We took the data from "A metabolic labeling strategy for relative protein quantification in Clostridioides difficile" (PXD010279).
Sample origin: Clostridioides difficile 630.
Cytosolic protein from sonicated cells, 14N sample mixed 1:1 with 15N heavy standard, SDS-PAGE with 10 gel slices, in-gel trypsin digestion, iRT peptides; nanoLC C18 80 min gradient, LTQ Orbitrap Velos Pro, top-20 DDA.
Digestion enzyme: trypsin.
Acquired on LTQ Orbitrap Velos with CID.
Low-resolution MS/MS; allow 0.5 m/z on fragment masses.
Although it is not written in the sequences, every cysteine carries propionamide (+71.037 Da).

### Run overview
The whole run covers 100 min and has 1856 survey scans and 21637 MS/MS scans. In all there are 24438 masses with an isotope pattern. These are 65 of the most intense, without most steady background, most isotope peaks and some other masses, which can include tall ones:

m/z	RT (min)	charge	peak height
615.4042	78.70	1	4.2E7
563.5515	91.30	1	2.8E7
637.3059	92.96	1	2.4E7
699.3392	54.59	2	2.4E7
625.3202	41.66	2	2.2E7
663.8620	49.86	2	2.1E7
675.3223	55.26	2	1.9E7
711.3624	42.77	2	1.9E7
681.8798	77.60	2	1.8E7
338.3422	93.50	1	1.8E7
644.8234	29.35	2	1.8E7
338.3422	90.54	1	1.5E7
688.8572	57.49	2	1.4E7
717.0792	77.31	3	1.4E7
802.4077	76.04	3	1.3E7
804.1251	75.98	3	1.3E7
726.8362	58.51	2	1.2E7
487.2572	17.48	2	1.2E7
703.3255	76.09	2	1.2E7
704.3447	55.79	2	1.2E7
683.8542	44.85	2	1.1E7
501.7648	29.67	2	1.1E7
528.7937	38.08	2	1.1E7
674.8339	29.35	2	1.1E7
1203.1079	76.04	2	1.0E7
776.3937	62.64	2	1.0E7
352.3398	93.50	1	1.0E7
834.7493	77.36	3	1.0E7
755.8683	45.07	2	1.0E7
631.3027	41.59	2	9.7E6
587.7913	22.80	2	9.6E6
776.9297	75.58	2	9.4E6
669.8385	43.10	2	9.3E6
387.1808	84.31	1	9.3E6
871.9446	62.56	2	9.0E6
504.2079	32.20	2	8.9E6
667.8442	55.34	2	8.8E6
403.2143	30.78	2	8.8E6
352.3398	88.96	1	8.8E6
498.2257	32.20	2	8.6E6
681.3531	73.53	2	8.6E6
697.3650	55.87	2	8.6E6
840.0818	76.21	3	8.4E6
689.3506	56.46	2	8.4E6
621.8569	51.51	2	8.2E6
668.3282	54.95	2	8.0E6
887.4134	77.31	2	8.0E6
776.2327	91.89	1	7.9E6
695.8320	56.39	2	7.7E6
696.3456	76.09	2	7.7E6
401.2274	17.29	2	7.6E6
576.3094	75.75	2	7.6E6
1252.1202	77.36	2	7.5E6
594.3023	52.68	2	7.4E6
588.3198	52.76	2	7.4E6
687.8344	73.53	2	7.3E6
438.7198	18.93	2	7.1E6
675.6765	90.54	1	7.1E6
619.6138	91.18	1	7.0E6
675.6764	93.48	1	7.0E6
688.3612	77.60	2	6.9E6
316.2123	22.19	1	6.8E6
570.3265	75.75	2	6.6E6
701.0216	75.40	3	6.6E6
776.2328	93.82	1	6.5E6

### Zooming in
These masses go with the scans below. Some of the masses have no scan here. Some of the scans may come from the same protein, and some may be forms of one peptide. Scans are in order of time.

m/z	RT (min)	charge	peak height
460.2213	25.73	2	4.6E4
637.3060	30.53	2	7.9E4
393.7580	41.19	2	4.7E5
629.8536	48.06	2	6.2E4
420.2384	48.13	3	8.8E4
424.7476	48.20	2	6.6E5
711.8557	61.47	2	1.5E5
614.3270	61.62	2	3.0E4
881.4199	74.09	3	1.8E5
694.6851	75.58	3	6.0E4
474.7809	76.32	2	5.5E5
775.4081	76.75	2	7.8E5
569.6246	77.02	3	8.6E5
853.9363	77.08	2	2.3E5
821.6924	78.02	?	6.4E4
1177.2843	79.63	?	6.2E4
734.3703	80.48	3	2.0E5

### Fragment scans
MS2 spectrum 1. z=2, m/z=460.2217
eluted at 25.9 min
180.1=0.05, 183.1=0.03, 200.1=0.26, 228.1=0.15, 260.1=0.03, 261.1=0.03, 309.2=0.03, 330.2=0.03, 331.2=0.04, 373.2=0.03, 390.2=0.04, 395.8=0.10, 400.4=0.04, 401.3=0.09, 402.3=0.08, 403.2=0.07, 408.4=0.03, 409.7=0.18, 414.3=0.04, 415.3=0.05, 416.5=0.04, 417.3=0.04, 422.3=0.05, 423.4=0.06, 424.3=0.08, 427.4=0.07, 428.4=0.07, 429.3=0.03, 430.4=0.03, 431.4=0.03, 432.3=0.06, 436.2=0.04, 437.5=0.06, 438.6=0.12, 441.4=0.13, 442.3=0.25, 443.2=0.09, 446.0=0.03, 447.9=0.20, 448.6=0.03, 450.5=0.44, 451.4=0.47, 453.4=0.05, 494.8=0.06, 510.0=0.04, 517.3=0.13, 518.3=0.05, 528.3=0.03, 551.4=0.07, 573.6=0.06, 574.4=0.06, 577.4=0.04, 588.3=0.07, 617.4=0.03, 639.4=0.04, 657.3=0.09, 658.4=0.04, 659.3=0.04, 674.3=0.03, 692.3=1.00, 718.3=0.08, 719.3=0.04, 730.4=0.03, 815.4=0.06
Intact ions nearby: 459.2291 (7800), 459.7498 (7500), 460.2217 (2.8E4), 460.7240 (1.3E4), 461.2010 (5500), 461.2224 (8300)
Best hit: NIDDDSIK
Confidence in the match: 0.95
Source protein: Uncharacterized protein (CD630_27160, Q183F1)
Assignments: 692.3 [y6], 451.4 [parent-H2O++], 200.1 [a2], 228.1 [b2], 577.4 [y5], 330.2 [y3-NH3], 674.3 [y6-H2O], 260.1 [y2]

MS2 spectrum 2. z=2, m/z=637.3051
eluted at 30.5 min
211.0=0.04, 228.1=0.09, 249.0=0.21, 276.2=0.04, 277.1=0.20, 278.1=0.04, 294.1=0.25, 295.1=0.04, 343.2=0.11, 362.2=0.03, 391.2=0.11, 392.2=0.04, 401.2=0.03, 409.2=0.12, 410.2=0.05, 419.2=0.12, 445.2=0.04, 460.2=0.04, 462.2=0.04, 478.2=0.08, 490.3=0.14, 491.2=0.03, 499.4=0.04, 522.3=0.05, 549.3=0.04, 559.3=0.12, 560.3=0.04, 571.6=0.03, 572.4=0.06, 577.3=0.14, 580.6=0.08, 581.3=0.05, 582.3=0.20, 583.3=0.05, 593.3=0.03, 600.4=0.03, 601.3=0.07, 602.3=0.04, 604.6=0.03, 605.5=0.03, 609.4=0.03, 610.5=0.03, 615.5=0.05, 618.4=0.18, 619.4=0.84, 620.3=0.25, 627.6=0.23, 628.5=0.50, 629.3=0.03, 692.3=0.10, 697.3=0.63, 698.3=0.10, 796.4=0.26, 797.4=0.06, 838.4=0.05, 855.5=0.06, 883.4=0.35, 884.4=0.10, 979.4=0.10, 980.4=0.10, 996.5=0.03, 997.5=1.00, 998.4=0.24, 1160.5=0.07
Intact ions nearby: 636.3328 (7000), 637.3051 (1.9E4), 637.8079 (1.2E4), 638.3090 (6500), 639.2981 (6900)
Best hit: IYNSVDYGTNK
Confidence in the match: 0.99
Source protein: Uncharacterized protein (CD630_27160, Q183F1)
Assignments: 997.5 [y9], 697.3 [y6], 628.5 [parent-H2O++], 883.4 [y8], 796.4 [y7], 998.4 [y9 iso1], 249.0 [a2], 277.1 [b2], 582.3 [y5], 490.3 [y9-H2O++], 577.3 [b5], 559.3 [b5-H2O], 419.2 [y4], 391.2 [b3], 698.3 [y6 iso1], 692.3 [b6], 979.4 [y9-H2O], 884.4 [y8 iso1], 478.2 [b4], 1160.5 [y10], 797.4 [y7 iso1], 855.5 [b7], 838.4 [b7-NH3], 583.3 [y5 iso1], 549.3 [a5], 460.2 [b4-H2O], 499.4 [y9++], 392.2 [b3 iso1], 362.2 [y3], 996.5 [b9-NH3], 401.2 [y4-H2O]

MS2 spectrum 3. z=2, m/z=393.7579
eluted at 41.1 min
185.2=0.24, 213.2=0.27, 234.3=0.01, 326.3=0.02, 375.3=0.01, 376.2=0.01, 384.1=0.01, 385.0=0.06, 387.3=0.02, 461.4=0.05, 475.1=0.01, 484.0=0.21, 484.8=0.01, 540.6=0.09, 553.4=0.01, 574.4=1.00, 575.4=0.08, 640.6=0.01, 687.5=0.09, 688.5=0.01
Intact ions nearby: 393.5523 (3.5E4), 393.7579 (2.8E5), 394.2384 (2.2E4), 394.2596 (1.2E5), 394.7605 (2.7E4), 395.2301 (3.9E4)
Best hit: VLLNLSK
Confidence in the match: 0.90
Other contenders: VILNLSK (0.05)
Source protein: Uncharacterized protein (CD630_27160, Q183F1)
Assignments (best match): 574.4 [y5], 213.2 [b2], 185.2 [a2], 687.5 [y6], 575.4 [y5 iso1], 385.0 [parent-H2O++], 461.4 [y4], 553.4 [b5], 688.5 [y6 iso1]

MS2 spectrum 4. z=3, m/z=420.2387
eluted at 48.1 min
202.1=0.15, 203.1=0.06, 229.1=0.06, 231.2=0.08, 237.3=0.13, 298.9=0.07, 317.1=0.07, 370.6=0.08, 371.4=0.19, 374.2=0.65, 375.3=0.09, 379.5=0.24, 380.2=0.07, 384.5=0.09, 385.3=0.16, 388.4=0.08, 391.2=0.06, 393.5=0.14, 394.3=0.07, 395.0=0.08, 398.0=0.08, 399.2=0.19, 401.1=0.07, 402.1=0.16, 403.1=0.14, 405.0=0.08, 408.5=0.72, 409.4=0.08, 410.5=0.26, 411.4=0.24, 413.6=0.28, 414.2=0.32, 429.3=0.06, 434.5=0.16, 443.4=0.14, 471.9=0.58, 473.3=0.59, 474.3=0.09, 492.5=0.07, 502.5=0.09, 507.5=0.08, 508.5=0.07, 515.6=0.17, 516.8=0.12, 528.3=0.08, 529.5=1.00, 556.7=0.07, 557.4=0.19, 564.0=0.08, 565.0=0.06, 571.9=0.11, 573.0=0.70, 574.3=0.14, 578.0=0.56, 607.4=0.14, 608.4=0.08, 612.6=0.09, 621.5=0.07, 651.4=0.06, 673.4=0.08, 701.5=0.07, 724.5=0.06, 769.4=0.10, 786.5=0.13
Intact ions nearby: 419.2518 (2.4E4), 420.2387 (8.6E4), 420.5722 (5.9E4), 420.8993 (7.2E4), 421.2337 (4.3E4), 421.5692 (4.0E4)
Best hit: NSDIKDIVINK
Confidence in the match: 0.99
Source protein: Uncharacterized protein (CD630_27160, Q183F1)
Assignments: 529.5 [y9++], 573.0 [y10++], 374.2 [y3], 473.3 [y4], 471.9 [y8++], 414.2 [parent-H2O+++], 202.1 [b2], 443.4 [b8++], 237.3 [y4++], 786.5 [b7], 474.3 [y4 iso1], 375.3 [y3 iso1], 673.4 [b6], 701.5 [y6], 317.1 [b3]

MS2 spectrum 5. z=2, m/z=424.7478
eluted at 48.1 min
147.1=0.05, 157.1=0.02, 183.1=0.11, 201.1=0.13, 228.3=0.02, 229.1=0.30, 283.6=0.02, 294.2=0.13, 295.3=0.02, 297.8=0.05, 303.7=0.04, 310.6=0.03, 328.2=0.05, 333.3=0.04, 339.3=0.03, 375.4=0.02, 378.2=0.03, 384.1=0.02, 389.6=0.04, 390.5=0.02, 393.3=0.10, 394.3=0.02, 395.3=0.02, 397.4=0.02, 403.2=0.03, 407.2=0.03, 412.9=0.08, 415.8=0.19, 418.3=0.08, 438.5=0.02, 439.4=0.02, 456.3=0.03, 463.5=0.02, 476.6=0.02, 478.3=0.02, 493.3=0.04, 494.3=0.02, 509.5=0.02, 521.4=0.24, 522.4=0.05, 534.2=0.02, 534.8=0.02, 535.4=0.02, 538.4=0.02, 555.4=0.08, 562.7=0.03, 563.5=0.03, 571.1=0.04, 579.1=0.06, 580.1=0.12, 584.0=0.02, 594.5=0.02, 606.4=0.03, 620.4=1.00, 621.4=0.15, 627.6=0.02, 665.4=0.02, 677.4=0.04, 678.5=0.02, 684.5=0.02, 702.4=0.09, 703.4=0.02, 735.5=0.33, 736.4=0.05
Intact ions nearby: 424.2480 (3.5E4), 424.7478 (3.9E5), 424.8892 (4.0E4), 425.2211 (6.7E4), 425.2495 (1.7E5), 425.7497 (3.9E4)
Best hit: LDVQVFK
Confidence in the match: 0.99
Source protein: Uncharacterized protein (CD630_27160, Q183F1)
Assignments: 620.4 [y5], 735.5 [y6], 229.1 [b2], 521.4 [y4], 415.8 [parent-H2O++], 621.4 [y5 iso1], 294.2 [y2], 201.1 [a2], 393.3 [y3], 702.4 [b6], 555.4 [b5], 328.2 [b3], 736.4 [y6 iso1], 522.4 [y4 iso1], 147.1 [y1], 456.3 [b4], 394.3 [y3 iso1], 703.4 [b6 iso1]

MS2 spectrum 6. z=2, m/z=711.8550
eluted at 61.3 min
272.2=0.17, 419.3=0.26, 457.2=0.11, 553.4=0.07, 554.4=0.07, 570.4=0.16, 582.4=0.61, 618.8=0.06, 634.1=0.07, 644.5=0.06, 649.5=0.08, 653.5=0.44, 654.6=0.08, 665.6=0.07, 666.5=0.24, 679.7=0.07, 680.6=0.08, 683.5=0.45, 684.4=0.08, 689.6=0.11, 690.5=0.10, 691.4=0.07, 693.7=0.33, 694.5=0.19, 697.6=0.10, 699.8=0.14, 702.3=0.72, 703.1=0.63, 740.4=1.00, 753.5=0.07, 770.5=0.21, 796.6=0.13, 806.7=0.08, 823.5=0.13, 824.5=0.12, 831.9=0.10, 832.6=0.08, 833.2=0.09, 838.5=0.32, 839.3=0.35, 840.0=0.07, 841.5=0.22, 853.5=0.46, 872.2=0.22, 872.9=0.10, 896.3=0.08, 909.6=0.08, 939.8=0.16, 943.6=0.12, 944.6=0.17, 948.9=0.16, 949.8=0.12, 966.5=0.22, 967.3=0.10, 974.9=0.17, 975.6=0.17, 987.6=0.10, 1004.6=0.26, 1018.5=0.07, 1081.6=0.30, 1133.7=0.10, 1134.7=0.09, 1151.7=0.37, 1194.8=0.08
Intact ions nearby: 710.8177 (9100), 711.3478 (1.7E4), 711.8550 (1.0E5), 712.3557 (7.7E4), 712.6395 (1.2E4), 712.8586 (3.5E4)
Best hit: NNLDLLSAYM[Oxidation]PR
Confidence in the match: 0.99
Source protein: Uncharacterized protein (CD630_27160, Q183F1)
Assignments: 740.4 [y6], 703.1 [parent-H2O++], 582.4 [y4], 853.5 [y7], 683.5 [b6], 653.5 [y5], 1151.7 [b10], 1081.6 [y9], 419.3 [y3], 1004.6 [b9], 666.5 [b6-NH3], 966.5 [y8], 841.5 [b8], 770.5 [b7], 272.2 [y2], 570.4 [b5], 823.5 [b8-H2O], 457.2 [b4], 967.3 [y8 iso1], 1133.7 [b10-H2O], 987.6 [b9-NH3], 1134.7 [b10-H2O iso1], 654.6 [y5 iso1], 1194.8 [y10], 684.4 [b6 iso1], 753.5 [b7-NH3], 553.4 [b5-NH3]

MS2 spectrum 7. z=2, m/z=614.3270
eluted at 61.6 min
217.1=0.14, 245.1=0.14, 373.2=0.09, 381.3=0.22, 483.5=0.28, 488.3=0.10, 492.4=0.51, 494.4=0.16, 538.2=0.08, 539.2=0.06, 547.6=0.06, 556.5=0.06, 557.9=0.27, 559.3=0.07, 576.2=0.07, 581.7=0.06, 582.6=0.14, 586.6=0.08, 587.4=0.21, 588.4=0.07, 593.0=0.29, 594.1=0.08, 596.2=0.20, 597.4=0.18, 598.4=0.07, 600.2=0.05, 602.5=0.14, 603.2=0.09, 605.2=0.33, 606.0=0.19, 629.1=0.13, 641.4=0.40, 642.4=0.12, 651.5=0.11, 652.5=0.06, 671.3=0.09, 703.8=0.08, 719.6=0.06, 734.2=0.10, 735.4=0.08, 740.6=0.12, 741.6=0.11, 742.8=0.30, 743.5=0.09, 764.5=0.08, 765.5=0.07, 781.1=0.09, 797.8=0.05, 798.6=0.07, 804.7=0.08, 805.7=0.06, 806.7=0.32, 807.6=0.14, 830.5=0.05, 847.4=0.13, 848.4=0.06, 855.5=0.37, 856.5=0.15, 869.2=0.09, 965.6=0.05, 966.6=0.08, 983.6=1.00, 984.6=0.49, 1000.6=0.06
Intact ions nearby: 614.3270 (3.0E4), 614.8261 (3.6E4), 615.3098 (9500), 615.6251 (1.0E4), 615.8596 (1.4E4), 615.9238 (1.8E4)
Best hit: LMQDVFIYAK
Confidence in the match: 0.99
Source protein: Uncharacterized protein (CD630_27160, Q183F1)
Assignments: 983.6 [y8], 492.4 [y8++], 984.6 [y8 iso1], 641.4 [y5], 855.5 [y7], 605.2 [parent-H2O++], 557.9 [y9++], 381.3 [y3], 587.4 [b5], 494.4 [y4], 856.5 [y7 iso1], 245.1 [b2], 217.1 [a2], 847.4 [b7], 642.4 [y5 iso1], 740.6 [y6], 488.3 [b4], 373.2 [b3], 966.6 [y8-NH3], 588.4 [b5 iso1], 559.3 [a5], 848.4 [b7 iso1], 965.6 [y8-H2O], 830.5 [b7-NH3]

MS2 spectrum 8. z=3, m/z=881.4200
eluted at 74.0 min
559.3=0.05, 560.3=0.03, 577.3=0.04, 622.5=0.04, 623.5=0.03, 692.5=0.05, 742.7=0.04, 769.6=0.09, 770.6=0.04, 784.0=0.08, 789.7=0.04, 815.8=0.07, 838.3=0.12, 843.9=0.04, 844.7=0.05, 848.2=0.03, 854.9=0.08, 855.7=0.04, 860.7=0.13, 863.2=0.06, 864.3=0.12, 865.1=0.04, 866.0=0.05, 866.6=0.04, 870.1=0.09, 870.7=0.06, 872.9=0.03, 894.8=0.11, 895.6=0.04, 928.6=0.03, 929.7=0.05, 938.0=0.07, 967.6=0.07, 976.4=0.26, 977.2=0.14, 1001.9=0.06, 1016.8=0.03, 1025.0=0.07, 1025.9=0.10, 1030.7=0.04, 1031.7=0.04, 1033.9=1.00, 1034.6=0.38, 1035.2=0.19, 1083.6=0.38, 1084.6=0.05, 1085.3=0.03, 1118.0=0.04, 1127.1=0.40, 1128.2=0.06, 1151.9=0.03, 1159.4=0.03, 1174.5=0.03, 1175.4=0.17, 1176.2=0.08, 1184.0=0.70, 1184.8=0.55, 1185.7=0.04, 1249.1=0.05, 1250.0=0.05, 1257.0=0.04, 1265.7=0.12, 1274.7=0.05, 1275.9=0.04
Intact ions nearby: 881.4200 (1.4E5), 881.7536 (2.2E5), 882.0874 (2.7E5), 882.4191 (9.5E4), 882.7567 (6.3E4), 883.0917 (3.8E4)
Best hit: IYNSVDYGTNKLDENM[Oxidation]FFTGGIK
Confidence in the match: 0.99
Source protein: Uncharacterized protein (CD630_27160, Q183F1)
Assignments: 1033.9 [y18++], 1184.0 [y21++], 1127.1 [b10], 976.4 [y17++], 864.3 [b15++], 894.8 [y16++], 854.9 [b7 or b15-H2O++], 1128.2 [b10 iso1], 1159.4 [y10]

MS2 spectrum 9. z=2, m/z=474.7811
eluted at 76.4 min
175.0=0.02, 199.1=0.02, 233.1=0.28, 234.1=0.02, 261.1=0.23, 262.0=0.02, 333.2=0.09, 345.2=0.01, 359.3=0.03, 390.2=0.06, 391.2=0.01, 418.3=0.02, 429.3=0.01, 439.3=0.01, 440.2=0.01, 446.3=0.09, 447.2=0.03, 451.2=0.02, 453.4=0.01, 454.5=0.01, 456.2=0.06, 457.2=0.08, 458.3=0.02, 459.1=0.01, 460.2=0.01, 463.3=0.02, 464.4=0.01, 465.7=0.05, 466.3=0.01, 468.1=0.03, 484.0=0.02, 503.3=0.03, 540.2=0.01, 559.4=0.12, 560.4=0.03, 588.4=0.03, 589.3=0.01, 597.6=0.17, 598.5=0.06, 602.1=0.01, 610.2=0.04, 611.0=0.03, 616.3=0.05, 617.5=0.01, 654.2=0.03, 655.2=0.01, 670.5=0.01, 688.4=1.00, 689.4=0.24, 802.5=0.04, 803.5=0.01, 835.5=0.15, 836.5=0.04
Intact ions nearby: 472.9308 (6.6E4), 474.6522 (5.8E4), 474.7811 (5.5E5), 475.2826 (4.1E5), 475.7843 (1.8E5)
Best hit: LFELLWK
Confidence in the match: 0.99
Source protein: Uncharacterized protein (CD630_27160, Q183F1)
Assignments: 688.4 [y5], 233.1 [a2], 689.4 [y5 iso1], 261.1 [b2], 835.5 [y6], 559.4 [y4], 446.3 [y3], 333.2 [y2], 390.2 [b3], 616.3 [b5], 465.7 [parent-H2O++], 836.5 [y6 iso1], 802.5 [b6], 503.3 [b4], 560.4 [y4 iso1], 447.2 [y3 iso1], 588.4 [a5], 418.3 [y6++], 391.2 [b3 iso1], 617.5 [b5 iso1], 803.5 [b6 iso1]

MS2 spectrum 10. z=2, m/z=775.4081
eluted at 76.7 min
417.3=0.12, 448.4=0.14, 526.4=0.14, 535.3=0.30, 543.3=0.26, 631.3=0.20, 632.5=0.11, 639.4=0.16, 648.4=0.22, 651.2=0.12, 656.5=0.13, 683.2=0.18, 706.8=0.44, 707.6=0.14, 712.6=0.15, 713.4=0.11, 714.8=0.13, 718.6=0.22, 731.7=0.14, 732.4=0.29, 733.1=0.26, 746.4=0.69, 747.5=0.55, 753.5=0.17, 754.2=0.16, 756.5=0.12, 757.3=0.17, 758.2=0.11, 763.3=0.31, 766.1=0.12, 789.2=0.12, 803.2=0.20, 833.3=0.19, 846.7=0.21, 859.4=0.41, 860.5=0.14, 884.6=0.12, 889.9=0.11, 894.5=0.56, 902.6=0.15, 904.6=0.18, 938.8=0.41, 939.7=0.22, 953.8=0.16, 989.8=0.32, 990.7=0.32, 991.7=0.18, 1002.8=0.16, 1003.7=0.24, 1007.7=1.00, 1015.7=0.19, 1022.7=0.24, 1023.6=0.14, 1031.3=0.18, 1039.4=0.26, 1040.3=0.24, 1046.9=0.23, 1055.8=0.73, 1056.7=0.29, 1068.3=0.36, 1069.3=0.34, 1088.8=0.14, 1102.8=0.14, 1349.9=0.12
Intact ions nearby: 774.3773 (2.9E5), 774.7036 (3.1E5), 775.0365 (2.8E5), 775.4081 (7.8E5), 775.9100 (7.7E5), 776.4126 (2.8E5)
Best hit: SLDNIIFVISGEDK
Confidence in the match: 0.99
Source protein: Uncharacterized protein (CD630_27160, Q183F1)
Assignments: 1007.7 [y9], 894.5 [y8], 535.3 [y5], 543.3 [b5], 648.4 [y6], 631.3 [y6-NH3], 1015.7 [b9], 639.4 [b6-NH3], 902.6 [b8], 526.4 [b5-NH3], 448.4 [y4], 656.5 [b6], 1349.9 [y12], 884.6 [b8-H2O]

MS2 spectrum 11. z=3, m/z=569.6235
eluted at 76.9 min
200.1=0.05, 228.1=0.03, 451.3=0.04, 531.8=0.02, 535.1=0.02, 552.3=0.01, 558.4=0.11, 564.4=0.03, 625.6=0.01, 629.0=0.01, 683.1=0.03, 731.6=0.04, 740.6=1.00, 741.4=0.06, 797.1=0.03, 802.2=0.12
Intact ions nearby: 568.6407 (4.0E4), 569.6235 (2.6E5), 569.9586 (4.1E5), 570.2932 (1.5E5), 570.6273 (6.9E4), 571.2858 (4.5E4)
Best hit: NIDDDSIKEILFER
Confidence in the match: 0.90
Source protein: Uncharacterized protein (CD630_27160, Q183F1)
Assignments: 740.6 [y12++], 200.1 [a2], 731.6 [y12-H2O++], 228.1 [b2], 797.1 [y13++], 564.4 [y4], 683.1 [y11++]

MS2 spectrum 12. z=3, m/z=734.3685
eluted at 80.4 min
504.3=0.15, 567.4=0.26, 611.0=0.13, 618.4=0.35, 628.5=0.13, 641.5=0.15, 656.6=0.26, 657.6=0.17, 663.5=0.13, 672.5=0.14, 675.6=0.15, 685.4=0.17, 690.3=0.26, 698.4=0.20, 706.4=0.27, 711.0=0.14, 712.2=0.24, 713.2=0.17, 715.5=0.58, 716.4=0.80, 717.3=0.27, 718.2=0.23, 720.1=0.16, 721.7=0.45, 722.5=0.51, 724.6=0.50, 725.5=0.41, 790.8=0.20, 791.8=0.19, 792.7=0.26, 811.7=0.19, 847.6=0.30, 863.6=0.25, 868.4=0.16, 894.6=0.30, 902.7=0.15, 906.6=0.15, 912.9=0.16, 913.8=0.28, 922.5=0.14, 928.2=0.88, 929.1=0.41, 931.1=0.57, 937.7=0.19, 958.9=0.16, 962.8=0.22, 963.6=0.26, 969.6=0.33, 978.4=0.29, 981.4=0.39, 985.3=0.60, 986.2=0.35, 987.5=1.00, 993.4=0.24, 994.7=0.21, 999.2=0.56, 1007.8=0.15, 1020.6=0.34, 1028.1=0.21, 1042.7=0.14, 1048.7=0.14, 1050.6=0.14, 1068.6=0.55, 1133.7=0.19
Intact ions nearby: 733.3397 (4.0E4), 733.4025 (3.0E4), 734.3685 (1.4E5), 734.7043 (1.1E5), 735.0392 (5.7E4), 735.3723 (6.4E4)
Best hit: NLLSDLSYNISSYLNEVEK
Confidence in the match: 0.99
Source protein: Uncharacterized protein (CD630_27160, Q183F1)
Assignments: 987.5 [y17++], 931.1 [y16++], 1068.6 [y9], 981.4 [y8], 618.4 [y5], 1020.6 [b9], 894.6 [y7], 792.7 [b14++], 567.4 [b10++], 963.6 [b17++ or y8-H2O], 1028.1 [b18++], 1133.7 [b10], 906.6 [b8], 504.3 [y4], 611.0 [b11++]

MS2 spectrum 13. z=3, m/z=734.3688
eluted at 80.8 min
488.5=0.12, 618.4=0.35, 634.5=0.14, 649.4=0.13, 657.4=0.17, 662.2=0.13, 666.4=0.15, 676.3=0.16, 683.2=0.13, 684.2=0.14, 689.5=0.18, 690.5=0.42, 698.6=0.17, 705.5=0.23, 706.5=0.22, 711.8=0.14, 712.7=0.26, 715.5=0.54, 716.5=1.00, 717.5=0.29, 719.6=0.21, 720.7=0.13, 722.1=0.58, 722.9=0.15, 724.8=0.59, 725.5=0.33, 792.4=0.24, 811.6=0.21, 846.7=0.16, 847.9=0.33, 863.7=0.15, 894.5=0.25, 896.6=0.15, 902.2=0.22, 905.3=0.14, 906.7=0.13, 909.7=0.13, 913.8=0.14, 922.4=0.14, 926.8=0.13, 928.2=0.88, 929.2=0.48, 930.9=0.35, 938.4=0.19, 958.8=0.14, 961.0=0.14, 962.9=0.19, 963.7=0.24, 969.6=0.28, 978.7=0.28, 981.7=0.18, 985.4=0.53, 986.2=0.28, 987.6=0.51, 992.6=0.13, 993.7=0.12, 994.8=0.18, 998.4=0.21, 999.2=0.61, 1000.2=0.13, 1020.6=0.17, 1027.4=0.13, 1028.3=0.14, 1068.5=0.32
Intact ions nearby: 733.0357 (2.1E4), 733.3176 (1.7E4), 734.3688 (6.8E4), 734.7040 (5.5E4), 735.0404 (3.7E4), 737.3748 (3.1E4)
Same precursor as scan 12 and at about the same time. Recurring here: scan 12's b14++, b18++, y5, y7, y8, y9, y16++ and y17++.
Best hit: NLLSDLSYNISSYLNEVEK
Confidence in the match: 0.90
Source protein: Uncharacterized protein (CD630_27160, Q183F1)
Assignments: 987.6 [y17++], 930.9 [y16++], 618.4 [y5], 725.5 [b7-H2O], 1068.5 [y9], 894.5 [y7], 792.4 [b14++], 981.7 [y8], 1020.6 [b9], 1028.3 [b18++]

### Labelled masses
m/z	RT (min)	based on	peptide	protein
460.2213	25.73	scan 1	NIDDDSIK	Uncharacterized protein (Q183F1)
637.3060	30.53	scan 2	IYNSVDYGTNK	Uncharacterized protein (Q183F1)
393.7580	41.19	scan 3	VLLNLSK	Uncharacterized protein (Q183F1)
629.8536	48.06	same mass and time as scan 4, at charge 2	NSDIKDIVINK	Uncharacterized protein (Q183F1)
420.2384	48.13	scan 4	NSDIKDIVINK	Uncharacterized protein (Q183F1)
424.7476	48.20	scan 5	LDVQVFK	Uncharacterized protein (Q183F1)
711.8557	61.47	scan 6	NNLDLLSAYM[Oxidation]PR	Uncharacterized protein (Q183F1)
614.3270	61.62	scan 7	LMQDVFIYAK	Uncharacterized protein (Q183F1)
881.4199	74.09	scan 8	IYNSVDYGTNKLDENM[Oxidation]FFTGGIK	Uncharacterized protein (Q183F1)
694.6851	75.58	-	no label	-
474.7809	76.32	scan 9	LFELLWK	Uncharacterized protein (Q183F1)
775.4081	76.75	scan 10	SLDNIIFVISGEDK	Uncharacterized protein (Q183F1)
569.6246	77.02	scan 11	NIDDDSIKEILFER	Uncharacterized protein (Q183F1)
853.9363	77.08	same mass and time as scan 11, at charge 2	NIDDDSIKEILFER	Uncharacterized protein (Q183F1)
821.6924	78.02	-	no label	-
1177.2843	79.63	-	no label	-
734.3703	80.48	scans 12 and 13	NLLSDLSYNISSYLNEVEK	Uncharacterized protein (Q183F1)

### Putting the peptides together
- Scans 1, 2, 3, 4, 5, 6, 7, 8, 9, 10, 11, 12 and 13: 12 peptides of Uncharacterized protein (CD630_27160, Q183F1). These scans cover residues 349-359, 380-386, 392-401, 469-480, 497-503, 507-539, 588-594, 598-611 and 638-660 of its 663 residues.